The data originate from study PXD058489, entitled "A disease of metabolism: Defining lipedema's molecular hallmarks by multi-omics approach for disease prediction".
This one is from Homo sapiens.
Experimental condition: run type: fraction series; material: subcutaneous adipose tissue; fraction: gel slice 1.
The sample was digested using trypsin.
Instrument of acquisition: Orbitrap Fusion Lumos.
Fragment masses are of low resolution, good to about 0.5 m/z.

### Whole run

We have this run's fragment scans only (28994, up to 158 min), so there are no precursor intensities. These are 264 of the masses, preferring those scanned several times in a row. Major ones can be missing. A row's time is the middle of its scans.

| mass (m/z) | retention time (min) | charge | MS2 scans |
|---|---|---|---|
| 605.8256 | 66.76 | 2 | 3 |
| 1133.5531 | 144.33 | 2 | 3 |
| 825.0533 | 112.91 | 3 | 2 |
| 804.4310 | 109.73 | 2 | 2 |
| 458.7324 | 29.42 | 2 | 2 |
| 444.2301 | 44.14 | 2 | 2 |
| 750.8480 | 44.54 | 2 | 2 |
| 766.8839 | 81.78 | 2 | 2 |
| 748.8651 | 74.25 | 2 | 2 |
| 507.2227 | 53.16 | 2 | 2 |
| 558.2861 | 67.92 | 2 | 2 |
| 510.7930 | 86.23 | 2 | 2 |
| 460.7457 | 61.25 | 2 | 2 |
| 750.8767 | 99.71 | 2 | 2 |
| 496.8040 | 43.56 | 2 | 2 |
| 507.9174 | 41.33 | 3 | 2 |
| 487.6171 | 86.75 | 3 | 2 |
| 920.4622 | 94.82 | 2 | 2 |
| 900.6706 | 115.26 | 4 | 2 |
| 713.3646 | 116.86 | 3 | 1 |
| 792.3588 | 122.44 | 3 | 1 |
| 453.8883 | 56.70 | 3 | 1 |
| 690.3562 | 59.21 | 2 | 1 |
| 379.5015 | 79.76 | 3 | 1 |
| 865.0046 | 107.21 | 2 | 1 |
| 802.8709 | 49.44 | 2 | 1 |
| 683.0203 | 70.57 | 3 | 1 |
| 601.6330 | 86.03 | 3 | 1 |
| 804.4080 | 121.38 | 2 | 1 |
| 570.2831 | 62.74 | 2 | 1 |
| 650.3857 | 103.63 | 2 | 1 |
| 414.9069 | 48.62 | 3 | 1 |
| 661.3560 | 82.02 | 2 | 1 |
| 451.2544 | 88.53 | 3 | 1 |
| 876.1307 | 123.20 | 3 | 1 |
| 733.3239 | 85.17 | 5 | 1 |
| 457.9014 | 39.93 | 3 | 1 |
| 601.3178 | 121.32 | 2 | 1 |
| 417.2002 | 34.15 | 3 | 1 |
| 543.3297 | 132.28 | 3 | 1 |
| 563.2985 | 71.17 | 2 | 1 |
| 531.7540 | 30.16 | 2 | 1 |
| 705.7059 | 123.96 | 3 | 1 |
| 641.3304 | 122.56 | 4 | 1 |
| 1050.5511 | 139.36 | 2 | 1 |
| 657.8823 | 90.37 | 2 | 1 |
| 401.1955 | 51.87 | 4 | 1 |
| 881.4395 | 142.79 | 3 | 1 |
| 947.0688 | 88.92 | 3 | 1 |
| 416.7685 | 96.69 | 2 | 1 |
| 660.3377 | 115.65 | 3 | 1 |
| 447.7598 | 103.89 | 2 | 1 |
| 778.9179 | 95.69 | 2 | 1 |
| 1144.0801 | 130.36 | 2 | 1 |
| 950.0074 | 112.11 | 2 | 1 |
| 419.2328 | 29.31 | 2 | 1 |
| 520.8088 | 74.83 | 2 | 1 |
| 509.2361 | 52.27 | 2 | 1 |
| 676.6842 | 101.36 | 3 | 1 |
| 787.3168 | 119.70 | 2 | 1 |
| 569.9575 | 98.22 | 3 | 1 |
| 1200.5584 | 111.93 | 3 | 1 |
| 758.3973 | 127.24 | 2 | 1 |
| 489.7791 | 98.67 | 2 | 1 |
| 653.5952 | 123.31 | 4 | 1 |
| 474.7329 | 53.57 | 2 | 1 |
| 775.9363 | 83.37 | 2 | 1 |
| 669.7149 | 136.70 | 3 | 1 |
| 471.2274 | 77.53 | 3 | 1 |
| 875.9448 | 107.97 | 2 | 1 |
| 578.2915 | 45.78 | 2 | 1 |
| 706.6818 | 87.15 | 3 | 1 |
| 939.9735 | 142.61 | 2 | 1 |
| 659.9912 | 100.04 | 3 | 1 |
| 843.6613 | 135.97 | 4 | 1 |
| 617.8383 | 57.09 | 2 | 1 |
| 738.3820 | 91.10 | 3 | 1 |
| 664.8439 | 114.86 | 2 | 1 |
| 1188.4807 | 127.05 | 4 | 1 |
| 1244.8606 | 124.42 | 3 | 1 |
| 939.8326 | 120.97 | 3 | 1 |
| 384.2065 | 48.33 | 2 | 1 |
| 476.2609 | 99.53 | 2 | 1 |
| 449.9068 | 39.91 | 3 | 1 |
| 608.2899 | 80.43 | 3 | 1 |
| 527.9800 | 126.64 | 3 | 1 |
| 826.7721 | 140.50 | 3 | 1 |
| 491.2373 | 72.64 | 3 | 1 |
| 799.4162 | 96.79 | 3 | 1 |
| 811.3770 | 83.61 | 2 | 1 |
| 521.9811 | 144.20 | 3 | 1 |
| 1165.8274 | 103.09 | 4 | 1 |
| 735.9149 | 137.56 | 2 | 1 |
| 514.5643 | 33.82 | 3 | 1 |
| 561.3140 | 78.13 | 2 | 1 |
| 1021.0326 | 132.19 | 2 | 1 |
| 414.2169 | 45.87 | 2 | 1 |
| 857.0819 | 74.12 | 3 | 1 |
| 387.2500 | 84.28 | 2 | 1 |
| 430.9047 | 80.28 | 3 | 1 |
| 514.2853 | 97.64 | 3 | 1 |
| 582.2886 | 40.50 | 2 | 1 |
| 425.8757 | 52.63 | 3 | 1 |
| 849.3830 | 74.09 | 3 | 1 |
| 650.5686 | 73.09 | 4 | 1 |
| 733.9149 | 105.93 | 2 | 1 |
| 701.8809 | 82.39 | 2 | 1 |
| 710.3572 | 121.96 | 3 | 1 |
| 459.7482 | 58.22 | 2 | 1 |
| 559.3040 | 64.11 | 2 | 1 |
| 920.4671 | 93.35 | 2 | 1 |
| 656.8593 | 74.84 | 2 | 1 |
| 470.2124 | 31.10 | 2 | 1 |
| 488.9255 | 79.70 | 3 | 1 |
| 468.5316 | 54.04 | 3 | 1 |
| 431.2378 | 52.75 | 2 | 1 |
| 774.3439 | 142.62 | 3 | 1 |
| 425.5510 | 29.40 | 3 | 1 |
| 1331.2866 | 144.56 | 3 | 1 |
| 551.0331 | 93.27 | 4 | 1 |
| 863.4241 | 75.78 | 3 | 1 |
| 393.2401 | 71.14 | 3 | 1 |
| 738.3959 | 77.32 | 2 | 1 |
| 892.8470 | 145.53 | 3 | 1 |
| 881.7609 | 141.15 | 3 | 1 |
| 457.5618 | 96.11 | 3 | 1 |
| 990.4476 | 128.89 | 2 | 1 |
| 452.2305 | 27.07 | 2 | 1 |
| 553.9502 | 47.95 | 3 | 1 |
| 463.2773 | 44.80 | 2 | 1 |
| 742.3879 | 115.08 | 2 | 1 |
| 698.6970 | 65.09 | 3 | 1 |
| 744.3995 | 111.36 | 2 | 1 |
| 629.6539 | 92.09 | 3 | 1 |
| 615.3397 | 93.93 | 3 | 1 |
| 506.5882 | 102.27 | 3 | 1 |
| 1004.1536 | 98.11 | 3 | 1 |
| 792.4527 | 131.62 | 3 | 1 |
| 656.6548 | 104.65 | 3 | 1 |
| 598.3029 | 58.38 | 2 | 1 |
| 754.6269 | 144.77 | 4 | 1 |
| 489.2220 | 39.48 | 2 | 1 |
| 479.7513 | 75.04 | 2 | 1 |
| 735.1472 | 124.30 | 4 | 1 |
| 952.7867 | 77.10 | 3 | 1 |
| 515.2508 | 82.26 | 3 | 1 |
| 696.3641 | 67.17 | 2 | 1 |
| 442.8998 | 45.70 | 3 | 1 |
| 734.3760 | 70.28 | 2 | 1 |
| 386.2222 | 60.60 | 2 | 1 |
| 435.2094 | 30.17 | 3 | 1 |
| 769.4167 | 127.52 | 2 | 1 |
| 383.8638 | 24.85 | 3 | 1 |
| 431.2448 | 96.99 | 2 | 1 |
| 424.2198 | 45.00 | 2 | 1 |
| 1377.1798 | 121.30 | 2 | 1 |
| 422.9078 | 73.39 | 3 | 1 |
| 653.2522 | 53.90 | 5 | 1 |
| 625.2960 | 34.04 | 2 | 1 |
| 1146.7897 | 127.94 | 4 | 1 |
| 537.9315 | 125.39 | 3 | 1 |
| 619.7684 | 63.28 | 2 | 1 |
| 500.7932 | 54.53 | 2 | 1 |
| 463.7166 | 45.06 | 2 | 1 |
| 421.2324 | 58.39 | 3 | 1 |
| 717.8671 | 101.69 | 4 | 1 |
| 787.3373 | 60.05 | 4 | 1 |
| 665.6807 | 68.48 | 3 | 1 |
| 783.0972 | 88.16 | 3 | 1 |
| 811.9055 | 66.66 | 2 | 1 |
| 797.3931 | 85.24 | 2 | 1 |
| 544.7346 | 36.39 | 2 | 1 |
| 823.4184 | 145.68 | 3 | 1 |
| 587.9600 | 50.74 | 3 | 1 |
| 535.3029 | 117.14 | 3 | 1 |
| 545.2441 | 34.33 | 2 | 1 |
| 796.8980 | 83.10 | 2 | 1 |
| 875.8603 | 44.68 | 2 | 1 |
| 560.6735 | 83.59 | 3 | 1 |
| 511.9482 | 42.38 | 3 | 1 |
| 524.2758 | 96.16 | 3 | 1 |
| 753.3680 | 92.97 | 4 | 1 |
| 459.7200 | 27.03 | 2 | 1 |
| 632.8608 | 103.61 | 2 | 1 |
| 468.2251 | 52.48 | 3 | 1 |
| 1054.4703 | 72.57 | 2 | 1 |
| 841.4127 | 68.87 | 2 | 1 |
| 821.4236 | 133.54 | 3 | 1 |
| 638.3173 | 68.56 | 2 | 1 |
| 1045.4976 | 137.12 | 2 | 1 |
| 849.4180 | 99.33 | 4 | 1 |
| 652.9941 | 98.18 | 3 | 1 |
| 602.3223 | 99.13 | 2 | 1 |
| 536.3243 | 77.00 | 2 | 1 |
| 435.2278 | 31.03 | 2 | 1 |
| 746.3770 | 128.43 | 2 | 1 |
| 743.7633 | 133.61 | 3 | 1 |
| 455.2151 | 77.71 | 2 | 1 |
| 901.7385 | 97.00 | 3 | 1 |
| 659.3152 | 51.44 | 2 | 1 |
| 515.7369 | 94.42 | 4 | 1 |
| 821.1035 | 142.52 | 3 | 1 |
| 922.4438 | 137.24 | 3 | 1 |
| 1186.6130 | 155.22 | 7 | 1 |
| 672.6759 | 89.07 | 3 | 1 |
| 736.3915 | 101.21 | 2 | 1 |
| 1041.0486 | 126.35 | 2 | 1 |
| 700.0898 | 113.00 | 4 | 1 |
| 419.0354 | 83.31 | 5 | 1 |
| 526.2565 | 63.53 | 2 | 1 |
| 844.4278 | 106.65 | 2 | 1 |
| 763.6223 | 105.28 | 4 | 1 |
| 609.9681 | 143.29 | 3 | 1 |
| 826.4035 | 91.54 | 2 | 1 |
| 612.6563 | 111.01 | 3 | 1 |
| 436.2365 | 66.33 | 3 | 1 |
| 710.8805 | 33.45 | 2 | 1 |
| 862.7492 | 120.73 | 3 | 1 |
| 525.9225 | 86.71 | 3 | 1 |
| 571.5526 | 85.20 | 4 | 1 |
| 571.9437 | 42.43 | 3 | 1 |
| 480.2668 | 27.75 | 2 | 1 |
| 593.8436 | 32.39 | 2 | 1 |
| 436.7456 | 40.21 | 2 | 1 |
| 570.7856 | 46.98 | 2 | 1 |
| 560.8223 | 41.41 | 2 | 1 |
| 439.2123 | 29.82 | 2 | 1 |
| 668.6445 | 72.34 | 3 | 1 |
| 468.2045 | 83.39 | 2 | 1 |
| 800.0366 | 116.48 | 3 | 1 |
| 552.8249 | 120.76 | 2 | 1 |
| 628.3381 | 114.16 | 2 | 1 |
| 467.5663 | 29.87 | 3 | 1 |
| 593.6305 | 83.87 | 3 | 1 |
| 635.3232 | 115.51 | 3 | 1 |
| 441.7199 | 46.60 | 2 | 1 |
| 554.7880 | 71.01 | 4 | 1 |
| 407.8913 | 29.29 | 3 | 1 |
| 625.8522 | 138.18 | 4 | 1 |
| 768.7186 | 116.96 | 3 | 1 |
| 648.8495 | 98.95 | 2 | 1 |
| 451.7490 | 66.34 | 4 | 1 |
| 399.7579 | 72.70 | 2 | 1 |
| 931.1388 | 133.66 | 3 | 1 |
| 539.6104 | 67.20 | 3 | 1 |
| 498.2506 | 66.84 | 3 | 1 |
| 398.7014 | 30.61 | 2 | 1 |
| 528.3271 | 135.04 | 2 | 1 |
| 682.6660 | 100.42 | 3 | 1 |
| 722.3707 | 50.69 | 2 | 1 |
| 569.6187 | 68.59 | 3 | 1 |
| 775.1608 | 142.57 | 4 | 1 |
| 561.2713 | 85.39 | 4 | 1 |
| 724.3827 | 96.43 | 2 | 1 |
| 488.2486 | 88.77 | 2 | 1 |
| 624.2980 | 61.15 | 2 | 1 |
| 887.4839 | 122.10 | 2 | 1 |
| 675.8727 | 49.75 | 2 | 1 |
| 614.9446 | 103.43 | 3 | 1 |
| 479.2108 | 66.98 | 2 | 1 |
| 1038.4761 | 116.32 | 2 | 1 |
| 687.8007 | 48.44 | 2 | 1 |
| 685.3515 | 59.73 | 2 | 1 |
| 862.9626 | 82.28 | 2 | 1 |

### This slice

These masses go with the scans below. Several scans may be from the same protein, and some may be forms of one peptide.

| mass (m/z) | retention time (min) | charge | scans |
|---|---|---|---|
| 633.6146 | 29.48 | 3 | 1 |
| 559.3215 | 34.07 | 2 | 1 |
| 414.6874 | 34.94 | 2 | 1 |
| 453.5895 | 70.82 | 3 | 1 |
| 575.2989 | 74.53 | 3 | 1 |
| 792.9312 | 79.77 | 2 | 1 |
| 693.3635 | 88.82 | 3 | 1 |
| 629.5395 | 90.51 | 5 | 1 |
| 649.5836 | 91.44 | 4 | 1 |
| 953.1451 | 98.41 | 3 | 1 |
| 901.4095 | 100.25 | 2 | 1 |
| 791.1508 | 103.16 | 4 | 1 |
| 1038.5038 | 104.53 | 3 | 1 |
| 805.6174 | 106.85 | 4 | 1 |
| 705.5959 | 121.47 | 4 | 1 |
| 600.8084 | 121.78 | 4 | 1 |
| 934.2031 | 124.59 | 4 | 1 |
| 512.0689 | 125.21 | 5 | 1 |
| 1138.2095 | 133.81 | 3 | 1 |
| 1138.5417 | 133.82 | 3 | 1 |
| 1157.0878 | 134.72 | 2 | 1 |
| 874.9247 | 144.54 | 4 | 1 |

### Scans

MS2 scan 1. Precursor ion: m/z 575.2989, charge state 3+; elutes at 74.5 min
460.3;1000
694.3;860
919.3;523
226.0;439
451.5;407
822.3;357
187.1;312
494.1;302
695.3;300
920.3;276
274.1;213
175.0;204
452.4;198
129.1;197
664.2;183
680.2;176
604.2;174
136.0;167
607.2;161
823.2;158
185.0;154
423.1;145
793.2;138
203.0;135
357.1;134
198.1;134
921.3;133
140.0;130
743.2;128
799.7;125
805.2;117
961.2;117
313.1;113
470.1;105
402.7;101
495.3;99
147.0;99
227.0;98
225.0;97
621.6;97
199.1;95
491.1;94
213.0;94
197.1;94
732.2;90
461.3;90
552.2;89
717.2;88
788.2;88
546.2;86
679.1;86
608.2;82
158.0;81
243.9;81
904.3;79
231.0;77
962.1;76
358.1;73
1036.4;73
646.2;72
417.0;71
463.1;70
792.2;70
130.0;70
Marked peaks:
147.0 y1 +K
822.3 y7
919.3 y8 +P
717.2 y13++
805.2 b8
451.5 b9++ +P
129.1 y1-H2O
274.1 b3-H2O
460.3 y4 or y8++
136.0 immonium Y
823.2 y7 isotope
920.3 y8 isotope
Peptide matches:
* GSFPAMITPAYQNAKK [0.90]
From: Nebulin-related-anchoring protein (NRAP, Q86VF7)

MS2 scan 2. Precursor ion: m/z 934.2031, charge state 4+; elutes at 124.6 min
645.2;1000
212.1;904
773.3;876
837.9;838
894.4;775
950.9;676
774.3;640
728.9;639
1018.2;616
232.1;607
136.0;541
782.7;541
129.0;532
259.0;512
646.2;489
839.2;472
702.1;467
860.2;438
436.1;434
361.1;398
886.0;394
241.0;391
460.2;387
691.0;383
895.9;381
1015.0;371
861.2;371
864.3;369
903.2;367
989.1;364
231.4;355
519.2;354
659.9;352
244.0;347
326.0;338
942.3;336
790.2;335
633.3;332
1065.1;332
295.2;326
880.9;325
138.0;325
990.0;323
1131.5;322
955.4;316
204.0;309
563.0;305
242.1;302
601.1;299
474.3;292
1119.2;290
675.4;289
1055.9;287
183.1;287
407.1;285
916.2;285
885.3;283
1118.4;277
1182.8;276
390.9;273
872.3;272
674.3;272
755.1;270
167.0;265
Marked peaks:
232.1 y2 +GR
361.1 y3 +E
460.2 y4 +V
645.2 y6 +GQ
773.3 y7 +Q
1118.4 y10 +EES
955.4 b8
659.9 b11++ +PEH
837.9 b14++ +LDQ
894.4 b15++ +L
950.9 b16++ +L
1015.0 b17++ +Q
916.2 b23+++
1055.9 b18-H2O++ or b18-NH3++
646.2 y6 isotope
Peptide matches:
* KPLNFQNLPEHLDQLLQVDN(+0.98)EEEESQGQVEGR [0.75]
* KPLNFQNLPEHLDQLLQ(+0.98)VDNEEEESQGQVEGR [0.10]
* KPLNFQNLPEHLDQLLQVDNEEEESQGQ(+0.98)VEGR [0.05]
The peaks do not settle the modification site.
From: E3 ubiquitin-protein ligase RNF123 (RNF123, Q5XPI4)

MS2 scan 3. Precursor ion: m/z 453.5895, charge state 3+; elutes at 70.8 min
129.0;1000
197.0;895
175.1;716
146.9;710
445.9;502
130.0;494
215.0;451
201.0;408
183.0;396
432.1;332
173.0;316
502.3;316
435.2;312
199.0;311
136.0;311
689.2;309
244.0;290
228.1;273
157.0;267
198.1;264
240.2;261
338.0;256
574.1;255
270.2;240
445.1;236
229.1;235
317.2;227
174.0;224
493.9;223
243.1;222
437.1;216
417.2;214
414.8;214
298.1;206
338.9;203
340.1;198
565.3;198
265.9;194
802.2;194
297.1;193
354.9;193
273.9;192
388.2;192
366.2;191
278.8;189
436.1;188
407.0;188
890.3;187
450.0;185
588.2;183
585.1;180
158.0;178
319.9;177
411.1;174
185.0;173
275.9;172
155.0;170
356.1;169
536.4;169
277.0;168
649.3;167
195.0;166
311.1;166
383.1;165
Marked peaks:
146.9 y1 +K
317.2 y3 +AV
445.9 y4 +E
574.1 y5 +K
689.2 y6 +D
802.2 y7 +L
445.1 y8++ +S
502.3 y9++ +N
243.1 b2 +EI
129.0 y1-H2O
228.1 y2-H2O
338.0 b3-H2O
215.0 a2
Peptide matches:
* EILNSLDKEAVK [0.99]
From: Pregnancy zone protein (PZP, P20742)

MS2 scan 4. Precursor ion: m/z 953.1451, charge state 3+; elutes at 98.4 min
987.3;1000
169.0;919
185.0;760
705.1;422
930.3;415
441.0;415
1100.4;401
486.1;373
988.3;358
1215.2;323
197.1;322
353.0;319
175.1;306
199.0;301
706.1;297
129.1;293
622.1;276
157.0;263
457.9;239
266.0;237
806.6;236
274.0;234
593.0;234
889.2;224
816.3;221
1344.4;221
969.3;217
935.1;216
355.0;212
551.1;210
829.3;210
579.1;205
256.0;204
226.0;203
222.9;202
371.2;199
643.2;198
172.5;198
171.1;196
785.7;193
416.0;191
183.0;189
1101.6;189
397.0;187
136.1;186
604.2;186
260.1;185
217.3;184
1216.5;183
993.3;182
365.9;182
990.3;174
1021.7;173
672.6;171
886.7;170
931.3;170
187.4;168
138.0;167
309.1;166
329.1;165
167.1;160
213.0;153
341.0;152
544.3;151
Marked peaks:
175.1 y1 +R
329.1 y3 +PG
416.0 y4 +S
604.2 y6 +ST
705.1 y7 +T
353.0 y7++
930.3 y9 +PQ
987.3 y10 +G
1100.4 y11 +L
1344.4 y13 +ED
185.0 b2 +LA
969.3 y10-H2O
157.0 a2 or y1-H2O
816.3 b9-H2O or y8-NH3
931.3 y9 isotope
988.3 y10 isotope
1101.6 y11 isotope
Peptide matches:
* LAEAPSPAPTPSPTPVEDLGPQTSTSPGR [0.90]
From: Protein scribble homolog (SCRIB, Q14160)

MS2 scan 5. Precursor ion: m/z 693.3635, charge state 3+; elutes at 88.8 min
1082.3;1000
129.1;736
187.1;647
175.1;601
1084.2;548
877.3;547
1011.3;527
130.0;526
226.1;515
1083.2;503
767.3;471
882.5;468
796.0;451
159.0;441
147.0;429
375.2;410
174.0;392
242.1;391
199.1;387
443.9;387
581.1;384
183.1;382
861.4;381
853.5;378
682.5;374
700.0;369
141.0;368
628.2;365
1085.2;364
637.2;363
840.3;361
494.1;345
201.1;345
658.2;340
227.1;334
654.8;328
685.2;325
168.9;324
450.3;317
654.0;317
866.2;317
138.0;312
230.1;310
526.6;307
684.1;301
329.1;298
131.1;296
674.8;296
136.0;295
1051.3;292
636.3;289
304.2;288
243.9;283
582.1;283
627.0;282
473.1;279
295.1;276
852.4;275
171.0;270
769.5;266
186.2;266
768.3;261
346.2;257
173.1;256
Marked peaks:
147.0 y1 +K
494.1 y4 +FTV
1051.3 y9
526.6 y9++
861.4 y15++
187.1 b2 +VS
243.9 b3 +G
129.1 y1-H2O
852.4 y15-H2O++
159.0 a2
329.1 y3-H2O or a4
866.2 y7 or b16++
Peptide matches:
* VSGLGEK(+43.01)VDVGKDQEFTVK [0.80]
* VSGLGEKVDVGK(+43.01)DQEFTVK [0.05]
* other [0.15]
The peaks do not settle the modification site.
From: Filamin-A (FLNA, P21333)

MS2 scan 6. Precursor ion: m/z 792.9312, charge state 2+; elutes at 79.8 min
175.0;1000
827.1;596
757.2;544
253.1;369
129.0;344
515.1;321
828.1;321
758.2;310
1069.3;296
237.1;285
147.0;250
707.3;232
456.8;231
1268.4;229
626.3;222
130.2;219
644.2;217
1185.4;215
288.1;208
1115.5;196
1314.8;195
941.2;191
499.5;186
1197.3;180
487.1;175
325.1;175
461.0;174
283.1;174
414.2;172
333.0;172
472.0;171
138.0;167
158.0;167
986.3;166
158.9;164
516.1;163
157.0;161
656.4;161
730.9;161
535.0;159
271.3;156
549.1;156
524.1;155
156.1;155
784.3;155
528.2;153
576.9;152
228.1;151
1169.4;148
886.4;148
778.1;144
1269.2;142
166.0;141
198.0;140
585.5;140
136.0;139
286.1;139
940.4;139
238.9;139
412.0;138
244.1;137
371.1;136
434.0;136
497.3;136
Marked peaks:
175.0 y1 +R
288.1 y2 +L
757.2 y7
941.2 y9 +IA
549.1 y11++ +GV
644.2 b6
158.0 y1-NH3
487.1 y4-NH3
528.2 b5-NH3
626.3 b6-H2O
758.2 y7 isotope
Peptide matches:
* (+42.01)-M(+15.99)AARGVIAPVGESLR [0.70]
* other [0.30]
From: DnaJ homolog subfamily C member 15 (DNAJC15, Q9Y5T4), if the peptide is right

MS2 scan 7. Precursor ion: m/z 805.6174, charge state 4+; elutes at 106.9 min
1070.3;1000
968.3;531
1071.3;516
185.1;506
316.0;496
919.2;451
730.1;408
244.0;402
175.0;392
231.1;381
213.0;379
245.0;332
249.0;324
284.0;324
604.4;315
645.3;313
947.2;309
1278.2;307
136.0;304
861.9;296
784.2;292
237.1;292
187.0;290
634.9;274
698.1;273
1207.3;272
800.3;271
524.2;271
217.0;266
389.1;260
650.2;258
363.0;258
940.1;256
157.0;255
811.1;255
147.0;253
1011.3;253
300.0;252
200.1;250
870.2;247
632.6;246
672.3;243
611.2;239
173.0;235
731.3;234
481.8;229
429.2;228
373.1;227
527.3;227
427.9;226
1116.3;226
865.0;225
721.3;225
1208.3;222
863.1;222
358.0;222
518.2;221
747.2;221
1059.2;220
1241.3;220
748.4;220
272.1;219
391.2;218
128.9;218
Marked peaks:
175.0 y1 +R
213.0 y3++ +SY
730.1 y6 +SAF
1070.3 y9 +PQD
1207.3 y10 +H
604.4 y10++
1278.2 y11 +A
861.9 y16++
919.2 y17++ +D
968.3 y18++ +P
316.0 b3 +DEA
429.2 b4 +L
784.2 b7 +QNI
157.0 y1-H2O
217.0 a2
136.0 immonium Y
731.3 y6 isotope
1071.3 y9 isotope
1208.3 y10 isotope
Peptide matches:
* DEALQNISADDLPDSASQAAHPQDSAFSYR [0.90]
From: GTPase-activating protein and VPS9 domain-containing protein 1 (GAPVD1, Q14C86)

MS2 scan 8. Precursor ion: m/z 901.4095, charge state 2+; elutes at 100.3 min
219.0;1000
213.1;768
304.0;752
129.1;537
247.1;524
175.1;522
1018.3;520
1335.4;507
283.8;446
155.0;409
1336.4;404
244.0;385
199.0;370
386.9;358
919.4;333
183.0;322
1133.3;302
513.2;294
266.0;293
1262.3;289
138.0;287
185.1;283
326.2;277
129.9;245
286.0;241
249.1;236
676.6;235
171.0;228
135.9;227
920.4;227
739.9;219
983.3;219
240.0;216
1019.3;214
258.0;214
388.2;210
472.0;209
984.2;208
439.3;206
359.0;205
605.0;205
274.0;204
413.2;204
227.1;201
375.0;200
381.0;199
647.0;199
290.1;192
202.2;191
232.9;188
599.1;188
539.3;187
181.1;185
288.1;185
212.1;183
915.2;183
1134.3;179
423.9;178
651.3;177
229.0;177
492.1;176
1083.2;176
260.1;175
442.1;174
Marked peaks:
175.1 y1 +R
288.1 y2 +L
359.0 y3 +A
983.3 y8
247.1 b2 +M(+15.99)V
304.0 b3 +G
605.0 b6 +VSD
229.0 b2-H2O
286.0 b3-H2O
472.0 b5-H2O
915.2 b9-H2O
219.0 a2
135.9 immonium Y
Peptide matches:
* M(+15.99)VGVSDDVNEYAM(+15.99)ALR [0.99]
From: E3 ubiquitin-protein ligase RNF123 (RNF123, Q5XPI4)

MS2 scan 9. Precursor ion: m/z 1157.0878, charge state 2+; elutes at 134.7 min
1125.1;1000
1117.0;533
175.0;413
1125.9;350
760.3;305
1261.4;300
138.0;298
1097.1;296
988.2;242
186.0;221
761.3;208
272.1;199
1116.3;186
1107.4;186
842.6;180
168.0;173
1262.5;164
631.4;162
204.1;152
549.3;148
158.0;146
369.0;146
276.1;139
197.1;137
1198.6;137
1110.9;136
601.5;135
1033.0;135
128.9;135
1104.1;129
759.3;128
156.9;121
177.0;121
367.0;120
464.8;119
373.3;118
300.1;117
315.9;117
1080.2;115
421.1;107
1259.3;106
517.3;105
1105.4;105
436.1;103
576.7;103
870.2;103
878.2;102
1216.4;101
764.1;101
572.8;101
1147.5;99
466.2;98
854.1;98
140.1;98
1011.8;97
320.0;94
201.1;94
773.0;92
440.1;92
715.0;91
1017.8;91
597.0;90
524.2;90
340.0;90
Marked peaks:
175.0 y1 +R
436.1 y3 +FN
549.3 y4 +I
466.2 b4
1261.4 b10
156.9 y1-H2O
158.0 y1-NH3
272.1 y2-NH3
128.9 a1
1262.5 b10 isotope
Peptide matches:
* RPVLFQEYLDIDQM(+15.99)IFNR [0.90]
From: Amine oxidase [copper-containing] 3 (AOC3, Q16853)

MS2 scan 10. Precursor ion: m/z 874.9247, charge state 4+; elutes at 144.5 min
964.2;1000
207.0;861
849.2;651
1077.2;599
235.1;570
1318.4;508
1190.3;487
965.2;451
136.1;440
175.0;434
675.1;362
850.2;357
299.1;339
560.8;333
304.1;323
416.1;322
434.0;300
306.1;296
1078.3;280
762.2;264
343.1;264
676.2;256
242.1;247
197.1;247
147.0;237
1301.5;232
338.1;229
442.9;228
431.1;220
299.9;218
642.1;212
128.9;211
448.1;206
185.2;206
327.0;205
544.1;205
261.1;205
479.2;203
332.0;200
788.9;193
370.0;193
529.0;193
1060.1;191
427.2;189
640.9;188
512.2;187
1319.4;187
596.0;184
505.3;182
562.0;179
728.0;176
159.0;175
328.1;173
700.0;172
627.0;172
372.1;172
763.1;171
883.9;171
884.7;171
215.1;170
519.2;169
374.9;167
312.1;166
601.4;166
Marked peaks:
175.0 y1 +R
304.1 y2 +E
762.2 y6
849.2 y7 +S
964.2 y8 +D
1077.2 y9 +L
1190.3 y10 +L
1318.4 y11 +Q
235.1 b2 +SF
306.1 b3 +A
434.0 b5 +AG
1301.5 b14
207.0 a2
338.1 y5++ or b7++
416.1 b5-H2O or y3-NH3
675.1 y5 or b7
850.2 y7 isotope
965.2 y8 isotope
1078.3 y9 isotope
Peptide matches:
* SFAAGIQALGGTNINDAM(+15.99)LM(+15.99)AVQLLDSSNQEER [0.99]
From: Inter-alpha-trypsin inhibitor heavy chain H4 (ITIH4, Q14624)

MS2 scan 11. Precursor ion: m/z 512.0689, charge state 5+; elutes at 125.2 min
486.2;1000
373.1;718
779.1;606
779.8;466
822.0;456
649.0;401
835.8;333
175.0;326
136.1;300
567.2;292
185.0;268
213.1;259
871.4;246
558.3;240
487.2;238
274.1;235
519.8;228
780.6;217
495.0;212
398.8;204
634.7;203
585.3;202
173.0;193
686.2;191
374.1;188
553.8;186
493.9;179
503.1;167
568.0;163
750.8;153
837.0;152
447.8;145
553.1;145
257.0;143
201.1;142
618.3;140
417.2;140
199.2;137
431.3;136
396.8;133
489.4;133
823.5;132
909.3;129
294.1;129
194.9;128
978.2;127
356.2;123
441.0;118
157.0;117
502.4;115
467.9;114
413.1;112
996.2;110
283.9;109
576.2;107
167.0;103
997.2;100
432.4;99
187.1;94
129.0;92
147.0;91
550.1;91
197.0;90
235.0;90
Marked peaks:
175.0 y1 +R
274.1 y2 +V
373.1 y3 +V
187.1 y3++
486.2 y4 +L
585.3 y5 +V
686.2 y6 +T
294.1 b2 +RH
909.3 b7
649.0 b10++ +SHY
750.8 b12++ +FG
779.1 b13++ +G
835.8 b14++ +L
871.4 b15++ +A
157.0 y1-H2O
413.1 b3-H2O
129.0 a1
567.2 y5-H2O or b9++
136.1 immonium Y
374.1 y3 isotope
487.2 y4 isotope
Peptide matches:
* RHHSDLYSHYFGGLAETVLVVR [0.99]
From: Amine oxidase [copper-containing] 3 (AOC3, Q16853)

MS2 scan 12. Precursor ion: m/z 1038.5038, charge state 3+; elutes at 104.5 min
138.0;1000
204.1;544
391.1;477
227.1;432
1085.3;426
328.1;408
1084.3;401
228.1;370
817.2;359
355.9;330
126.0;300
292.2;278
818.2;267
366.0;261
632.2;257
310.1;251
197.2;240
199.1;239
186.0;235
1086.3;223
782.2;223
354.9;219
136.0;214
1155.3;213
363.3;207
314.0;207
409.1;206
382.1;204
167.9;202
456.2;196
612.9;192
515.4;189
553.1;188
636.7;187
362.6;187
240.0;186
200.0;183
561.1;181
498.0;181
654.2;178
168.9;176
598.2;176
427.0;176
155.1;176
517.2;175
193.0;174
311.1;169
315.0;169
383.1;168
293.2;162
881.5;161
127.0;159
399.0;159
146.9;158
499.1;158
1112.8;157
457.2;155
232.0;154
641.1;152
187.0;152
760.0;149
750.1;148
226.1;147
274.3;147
Marked peaks:
146.9 y1 +K
204.1 y2 +G
561.1 y5 +EEV
632.2 y6 +A
760.0 y8 +GA
1084.3 y12
1155.3 y13 +A
391.1 b4
186.0 y2-H2O
817.2 y9 or b8
136.0 immonium Y
Peptide matches:
* VAGYVPETVPEETGPEAGSSAPGIGGAAEEVGK via the M+1 peak [0.90]
From: FYVE, RhoGEF and PH domain-containing protein 5 (FGD5, Q6ZNL6)

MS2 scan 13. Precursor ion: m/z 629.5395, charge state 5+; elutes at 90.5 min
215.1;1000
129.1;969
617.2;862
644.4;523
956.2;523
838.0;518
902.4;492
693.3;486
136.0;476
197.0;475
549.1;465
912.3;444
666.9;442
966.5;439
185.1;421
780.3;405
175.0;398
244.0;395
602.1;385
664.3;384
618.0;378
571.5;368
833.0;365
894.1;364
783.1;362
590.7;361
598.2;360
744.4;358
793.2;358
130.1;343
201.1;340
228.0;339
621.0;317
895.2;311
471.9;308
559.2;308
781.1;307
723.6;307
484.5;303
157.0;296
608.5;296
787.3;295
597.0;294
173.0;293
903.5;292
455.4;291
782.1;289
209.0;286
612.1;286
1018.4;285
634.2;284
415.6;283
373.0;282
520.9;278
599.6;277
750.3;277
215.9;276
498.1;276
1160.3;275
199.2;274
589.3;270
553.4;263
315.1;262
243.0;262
Marked peaks:
244.0 y2 +PK
723.6 y11++
838.0 y13++ +DN
559.2 y13+++
902.4 y14++ +E
602.1 y14+++
966.5 y15++ +K
787.3 y19+++
243.0 b2 +EI
793.2 b14++
956.2 b17++ +NLV
129.1 y1-H2O
215.1 a2
Peptide matches:
* EILNSLDKEAVKEDNLVHWERPQRPK [0.99]
From: Pregnancy zone protein (PZP, P20742)

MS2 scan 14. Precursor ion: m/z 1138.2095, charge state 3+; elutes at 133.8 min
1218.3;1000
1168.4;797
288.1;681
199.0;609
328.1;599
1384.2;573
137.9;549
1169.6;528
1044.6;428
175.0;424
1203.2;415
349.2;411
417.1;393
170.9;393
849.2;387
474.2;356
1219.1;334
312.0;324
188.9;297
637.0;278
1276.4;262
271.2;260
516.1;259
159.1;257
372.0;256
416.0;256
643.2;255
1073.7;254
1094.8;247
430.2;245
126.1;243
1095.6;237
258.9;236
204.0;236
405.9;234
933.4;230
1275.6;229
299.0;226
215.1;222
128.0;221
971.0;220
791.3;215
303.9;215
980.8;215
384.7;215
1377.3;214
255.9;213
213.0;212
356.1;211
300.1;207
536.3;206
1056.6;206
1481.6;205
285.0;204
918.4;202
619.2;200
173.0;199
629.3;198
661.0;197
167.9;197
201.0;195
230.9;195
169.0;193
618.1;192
Marked peaks:
175.0 y1 +R
288.1 y2 +L
417.1 y3 +E
619.2 y5 +SD
918.4 y8 +LVS
1044.6 y18++
1094.8 y19++ +T
1168.4 y20++ +F
1218.3 y21++ +V
1275.6 y22++ +D
1384.2 y24++ +SE
188.9 b2 +ST
271.2 y2-NH3
971.0 y17-H2O++
170.9 b2-H2O
516.1 b5-H2O
629.3 b6-H2O
Peptide matches:
* STEESLSEDVFTESELSPIREELVSSDELR [0.90]
From: Oxidation resistance protein 1 (OXR1, Q8N573)

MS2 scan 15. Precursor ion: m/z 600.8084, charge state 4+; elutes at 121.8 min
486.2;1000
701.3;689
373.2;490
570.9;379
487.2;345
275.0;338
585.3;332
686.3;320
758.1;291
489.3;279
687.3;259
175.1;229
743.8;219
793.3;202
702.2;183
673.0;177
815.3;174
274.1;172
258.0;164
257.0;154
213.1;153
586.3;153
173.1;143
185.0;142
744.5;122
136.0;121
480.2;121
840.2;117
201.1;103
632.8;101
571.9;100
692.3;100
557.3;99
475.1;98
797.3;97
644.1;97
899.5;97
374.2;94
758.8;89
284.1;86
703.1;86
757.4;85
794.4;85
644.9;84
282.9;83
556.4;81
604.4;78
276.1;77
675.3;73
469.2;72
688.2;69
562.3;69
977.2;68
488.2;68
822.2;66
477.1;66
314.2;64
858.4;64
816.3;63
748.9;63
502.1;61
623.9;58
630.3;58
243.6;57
Against scan 11, the neutral mass is about 156.10 Da lighter. The peaks in common include that scan's y1, y2, y3, y4, y5 and y6. Moved by the same mass, divided by the ion's charge: scan 11's b10++ to 570.9 (b9++ here), b12++ to 673.0 (b11++ here), b13++ to 701.3 (b12++ here), b14++ to 758.1 (b13++ here), b15++ to 793.3 (b14++ here).
Marked peaks:
175.1 y1 +R
274.1 y2 +V
373.2 y3 +V
486.2 y4 +L
243.6 y4++
585.3 y5 +V
686.3 y6 +T
815.3 y7 +E
557.3 y11++
604.4 y16+++
275.0 b2 +HH
477.1 b4 +SD
840.2 b7 +LYS
977.2 b8 +H
489.3 b8++
570.9 b9++ +Y
644.1 b10++ +F
673.0 b11++ +G
701.3 b12++ +G
758.1 b13++ +L
793.3 b14++ +A
469.2 y4-NH3
822.2 b7-H2O
692.3 b12-H2O++
899.5 b16-H2O++
257.0 b2-H2O or y2-NH3
136.0 immonium Y
374.2 y3 isotope
487.2 y4 isotope
586.3 y5 isotope
816.3 y7 isotope
Peptide matches:
* HHSDLYSHYFGGLAETVLVVR [0.99]
From: Amine oxidase [copper-containing] 3 (AOC3, Q16853)

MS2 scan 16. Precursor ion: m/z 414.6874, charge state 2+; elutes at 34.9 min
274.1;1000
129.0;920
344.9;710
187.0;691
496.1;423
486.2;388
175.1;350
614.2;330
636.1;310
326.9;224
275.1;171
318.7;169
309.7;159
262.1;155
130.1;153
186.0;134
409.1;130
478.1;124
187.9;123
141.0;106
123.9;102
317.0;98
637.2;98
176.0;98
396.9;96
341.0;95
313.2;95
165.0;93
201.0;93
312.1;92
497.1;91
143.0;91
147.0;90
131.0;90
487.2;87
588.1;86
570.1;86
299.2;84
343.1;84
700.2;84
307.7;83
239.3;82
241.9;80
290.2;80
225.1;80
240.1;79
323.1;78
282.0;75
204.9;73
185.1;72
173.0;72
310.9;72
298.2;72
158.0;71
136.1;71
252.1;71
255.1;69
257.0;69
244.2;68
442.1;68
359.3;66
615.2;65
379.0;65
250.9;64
Marked peaks:
175.1 y1 +R
262.1 y2 +S
409.1 y3 +F
496.1 y4 +S
700.2 y6 +GM(+15.99)
129.0 b2 +GA
186.0 b3 +G
497.1 y4 isotope
Peptide matches:
* GAGM(+15.99)SFSR [0.99]
From: E3 ubiquitin-protein ligase RNF123 (RNF123, Q5XPI4)

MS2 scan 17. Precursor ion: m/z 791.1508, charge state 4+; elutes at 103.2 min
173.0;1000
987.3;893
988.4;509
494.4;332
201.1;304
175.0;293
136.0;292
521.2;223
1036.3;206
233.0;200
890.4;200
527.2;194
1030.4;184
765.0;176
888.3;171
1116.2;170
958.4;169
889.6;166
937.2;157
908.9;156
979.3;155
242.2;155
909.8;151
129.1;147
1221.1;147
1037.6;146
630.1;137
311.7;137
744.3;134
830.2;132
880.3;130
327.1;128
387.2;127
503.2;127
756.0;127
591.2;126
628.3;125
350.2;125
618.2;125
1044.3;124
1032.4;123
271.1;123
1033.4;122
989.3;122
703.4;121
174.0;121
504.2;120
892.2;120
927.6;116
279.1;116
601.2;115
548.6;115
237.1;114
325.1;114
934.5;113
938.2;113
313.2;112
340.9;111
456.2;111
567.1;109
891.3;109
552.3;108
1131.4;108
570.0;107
Marked peaks:
175.0 y1 +R
387.2 y3 +VL
890.4 y8
987.3 y9 +P
494.4 y9++
880.3 y16++
908.9 y17++ +G
1221.1 y23++
201.1 b2 +SL
1032.4 b10
271.1 y2-NH3
173.0 a2
136.0 immonium Y
891.3 y8 isotope
988.4 y9 isotope
Peptide matches:
* SLGNVIHPDVVVN(+0.98)GGQDQSKEPPYGADVLR [0.65]
* SLGN(+0.98)VIHPDVVVNGGQDQSKEPPYGADVLR [0.15]
* other [0.20]
The peaks do not settle the modification site.
From: Isoleucine--tRNA ligase, mitochondrial (IARS2, Q9NSE4)

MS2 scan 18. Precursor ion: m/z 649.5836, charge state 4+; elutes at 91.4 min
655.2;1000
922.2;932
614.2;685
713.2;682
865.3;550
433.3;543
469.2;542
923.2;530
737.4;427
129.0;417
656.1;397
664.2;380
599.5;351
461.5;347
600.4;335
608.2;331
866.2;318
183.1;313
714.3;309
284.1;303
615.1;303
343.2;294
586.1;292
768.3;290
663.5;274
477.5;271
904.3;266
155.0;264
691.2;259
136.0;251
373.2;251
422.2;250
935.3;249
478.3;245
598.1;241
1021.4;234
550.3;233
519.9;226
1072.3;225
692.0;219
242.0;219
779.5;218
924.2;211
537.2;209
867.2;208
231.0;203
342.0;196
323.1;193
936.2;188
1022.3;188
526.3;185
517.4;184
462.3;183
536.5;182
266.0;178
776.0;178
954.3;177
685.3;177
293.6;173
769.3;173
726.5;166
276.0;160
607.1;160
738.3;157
Marked peaks:
284.1 y2 +HK
469.2 y5 +GGA
598.1 y6 +E
655.2 y7 +G
768.3 y8 +L
865.3 y9 +P
433.3 y9++
922.2 y10 +G
1021.4 y11 +V
614.2 b5
713.2 b6 +V
954.3 b9 +PGS
477.5 b9++
526.3 b10++ +P
664.2 b12++ +FQ
737.4 b13++ +F
129.0 y1-H2O
266.0 y2-H2O
904.3 y10-H2O
685.3 a6
136.0 immonium Y
615.1 b5 isotope
656.1 y7 isotope
714.3 b6 isotope
769.3 y8 isotope
866.2 y9 isotope
923.2 y10 isotope
1022.3 y11 isotope
Peptide matches:
* YKGQHVPGSPFQFTVGPLGEGGAHK [0.99]
From: Filamin-A (FLNA, P21333)

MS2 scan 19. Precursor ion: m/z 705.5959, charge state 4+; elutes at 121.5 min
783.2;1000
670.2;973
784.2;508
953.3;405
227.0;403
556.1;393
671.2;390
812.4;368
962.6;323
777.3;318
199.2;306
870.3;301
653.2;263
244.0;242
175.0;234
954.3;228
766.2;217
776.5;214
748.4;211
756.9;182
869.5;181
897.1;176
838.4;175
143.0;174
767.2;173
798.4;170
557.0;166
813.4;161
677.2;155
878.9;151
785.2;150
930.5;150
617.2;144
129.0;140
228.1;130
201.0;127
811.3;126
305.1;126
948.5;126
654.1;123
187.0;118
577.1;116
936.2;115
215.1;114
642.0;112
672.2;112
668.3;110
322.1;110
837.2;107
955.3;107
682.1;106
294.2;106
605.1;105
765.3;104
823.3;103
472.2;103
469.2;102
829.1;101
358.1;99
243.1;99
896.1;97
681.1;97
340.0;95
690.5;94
Marked peaks:
175.0 y1 +R
469.2 y3 +FF
556.1 y4 +S
670.2 y5 +N
783.2 y6 +L
953.3 y8 +GL
837.2 y15++
227.0 b2 +LL
340.0 b3 +L
823.3 b7
748.4 b13++
777.3 b14++ +G
812.4 b15++ +A
870.3 b16++ +D
962.6 b18++ +QG
653.2 y5-NH3
765.3 y6-H2O
766.2 y6-NH3
199.2 a2
322.1 y2 or b3-H2O
557.0 y4 isotope
654.1 y5-NH3 isotope
671.2 y5 isotope
784.2 y6 isotope
954.3 y8 isotope
Peptide matches:
* LLLQHAM(+15.99)EHGSFDGADQGLLNSFFR [0.99]
From: Glycogenin-2 (GYG2, O15488)

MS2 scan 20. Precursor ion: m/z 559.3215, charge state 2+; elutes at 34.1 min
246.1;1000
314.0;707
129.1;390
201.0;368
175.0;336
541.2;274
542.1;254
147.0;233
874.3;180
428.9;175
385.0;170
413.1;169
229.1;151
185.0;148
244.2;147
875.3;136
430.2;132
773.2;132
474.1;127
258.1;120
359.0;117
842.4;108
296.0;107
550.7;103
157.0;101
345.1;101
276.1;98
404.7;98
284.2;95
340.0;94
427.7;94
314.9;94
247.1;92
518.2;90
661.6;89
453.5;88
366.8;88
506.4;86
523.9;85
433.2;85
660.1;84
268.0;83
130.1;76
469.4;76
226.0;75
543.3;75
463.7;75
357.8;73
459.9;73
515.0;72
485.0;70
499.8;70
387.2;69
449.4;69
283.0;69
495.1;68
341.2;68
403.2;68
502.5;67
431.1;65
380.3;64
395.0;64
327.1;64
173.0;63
Marked peaks:
147.0 y1 +K
246.1 y2 +V
345.1 y3 +V
842.4 y8
495.1 y9++ +F
276.1 b2 +QF
773.2 b7
129.1 y1-H2O
229.1 y2-NH3
327.1 y3-H2O
258.1 b2-H2O or y5++
Peptide matches:
* QFVNNVAVVK [0.98]
From: Ankyrin repeat domain-containing protein SOWAHA (SOWAHA, Q2M3V2)

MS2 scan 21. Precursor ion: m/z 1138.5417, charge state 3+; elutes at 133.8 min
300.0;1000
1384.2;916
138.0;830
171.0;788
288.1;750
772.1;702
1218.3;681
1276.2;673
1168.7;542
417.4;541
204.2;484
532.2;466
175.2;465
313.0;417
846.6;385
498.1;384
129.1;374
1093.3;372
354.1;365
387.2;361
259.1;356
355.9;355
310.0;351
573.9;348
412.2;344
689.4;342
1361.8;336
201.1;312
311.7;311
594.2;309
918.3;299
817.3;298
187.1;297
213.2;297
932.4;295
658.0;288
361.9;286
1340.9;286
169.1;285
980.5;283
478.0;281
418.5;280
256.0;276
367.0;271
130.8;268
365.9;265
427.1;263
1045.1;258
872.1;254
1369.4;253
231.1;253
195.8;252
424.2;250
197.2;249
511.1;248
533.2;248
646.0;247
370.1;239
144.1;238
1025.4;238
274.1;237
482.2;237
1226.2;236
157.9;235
Marked peaks: no ion series assigned
Peptide matches: no confident match

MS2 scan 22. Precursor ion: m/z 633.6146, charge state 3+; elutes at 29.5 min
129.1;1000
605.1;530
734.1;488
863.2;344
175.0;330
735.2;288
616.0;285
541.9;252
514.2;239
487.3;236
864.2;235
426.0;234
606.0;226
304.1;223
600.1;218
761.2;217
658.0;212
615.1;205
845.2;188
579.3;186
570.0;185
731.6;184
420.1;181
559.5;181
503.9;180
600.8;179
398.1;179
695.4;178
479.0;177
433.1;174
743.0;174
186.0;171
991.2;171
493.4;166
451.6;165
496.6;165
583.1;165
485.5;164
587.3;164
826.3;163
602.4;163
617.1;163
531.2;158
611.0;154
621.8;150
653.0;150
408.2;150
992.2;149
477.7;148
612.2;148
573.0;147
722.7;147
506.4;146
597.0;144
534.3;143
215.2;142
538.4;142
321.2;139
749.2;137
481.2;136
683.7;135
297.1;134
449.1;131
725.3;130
Marked peaks:
175.0 y1 +R
304.1 y2 +E
433.1 y3 +E
605.1 y5 +TA
734.1 y6 +E
863.2 y7 +E
496.6 y8++ +K
761.2 b7
583.1 b10++ +M(+15.99)KE
845.2 y7-H2O
297.1 b3-H2O
426.0 b4-H2O
615.1 b6-NH3
606.0 y5 isotope
735.2 y6 isotope
864.2 y7 isotope
Peptide matches:
* EGKESTEM(+15.99)KEETAEER [0.99]
From: E3 ubiquitin-protein ligase RNF123 (RNF123, Q5XPI4)

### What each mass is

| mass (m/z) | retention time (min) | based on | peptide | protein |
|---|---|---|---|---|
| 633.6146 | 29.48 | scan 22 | EGKESTEM(+15.99)KEETAEER | RNF123 |
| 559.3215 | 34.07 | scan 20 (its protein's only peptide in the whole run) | QFVNNVAVVK | SOWAHA (rests on one peptide) |
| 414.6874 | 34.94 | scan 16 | GAGM(+15.99)SFSR | RNF123 |
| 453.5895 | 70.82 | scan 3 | EILNSLDKEAVK | PZP |
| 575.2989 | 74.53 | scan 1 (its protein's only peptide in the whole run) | GSFPAMITPAYQNAKK | NRAP (rests on one peptide) |
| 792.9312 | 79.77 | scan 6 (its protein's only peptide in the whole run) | (+42.01)-M(+15.99)AARGVIAPVGESLR (uncertain) | DNAJC15, if the peptide is right (rests on one peptide) |
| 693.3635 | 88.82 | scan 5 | VSGLGEK(+43.01)VDVGKDQEFTVK (site uncertain) | FLNA |
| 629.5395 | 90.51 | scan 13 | EILNSLDKEAVKEDNLVHWERPQRPK | PZP |
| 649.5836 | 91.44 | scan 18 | YKGQHVPGSPFQFTVGPLGEGGAHK | FLNA |
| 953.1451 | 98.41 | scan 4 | LAEAPSPAPTPSPTPVEDLGPQTSTSPGR | SCRIB |
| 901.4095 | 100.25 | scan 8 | M(+15.99)VGVSDDVNEYAM(+15.99)ALR | RNF123 |
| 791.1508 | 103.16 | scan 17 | SLGNVIHPDVVVN(+0.98)GGQDQSKEPPYGADVLR (site uncertain) | IARS2 |
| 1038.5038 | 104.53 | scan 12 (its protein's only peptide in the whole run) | VAGYVPETVPEETGPEAGSSAPGIGGAAEEVGK via the M+1 peak | FGD5 (rests on one peptide) |
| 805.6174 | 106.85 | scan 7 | DEALQNISADDLPDSASQAAHPQDSAFSYR | GAPVD1 |
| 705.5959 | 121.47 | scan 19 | LLLQHAM(+15.99)EHGSFDGADQGLLNSFFR | GYG2 |
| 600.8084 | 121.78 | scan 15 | HHSDLYSHYFGGLAETVLVVR | AOC3 |
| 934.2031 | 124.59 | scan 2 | KPLNFQNLPEHLDQLLQVDN(+0.98)EEEESQGQVEGR (site uncertain) | RNF123 |
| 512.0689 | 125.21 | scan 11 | RHHSDLYSHYFGGLAETVLVVR | AOC3 |
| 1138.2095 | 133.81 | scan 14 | STEESLSEDVFTESELSPIREELVSSDELR | OXR1 |
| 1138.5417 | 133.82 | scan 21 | no label | - |
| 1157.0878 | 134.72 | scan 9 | RPVLFQEYLDIDQM(+15.99)IFNR | AOC3 |
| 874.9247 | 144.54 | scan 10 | SFAAGIQALGGTNINDAM(+15.99)LM(+15.99)AVQLLDSSNQEER | ITIH4 |

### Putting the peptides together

- Scans 2, 8, 16 and 22: 4 peptides of E3 ubiquitin-protein ligase RNF123 (RNF123, Q5XPI4). These scans cover residues 5-12, 57-88, 465-480 and 769-784 of its 1314 residues.
- Scans 3 and 13: 2 peptides of Pregnancy zone protein (PZP, P20742). These scans cover residues 1171-1196 of its 1482 residues.
- Scans 5 and 18: 2 peptides of Filamin-A (FLNA, P21333). These scans cover residues 976-994 and 2216-2240 of its 2647 residues.
- Scans 9, 11 and 15: 3 peptides of Amine oxidase [copper-containing] 3 (AOC3, Q16853). These scans cover residues 169-186 and 442-463 of its 763 residues.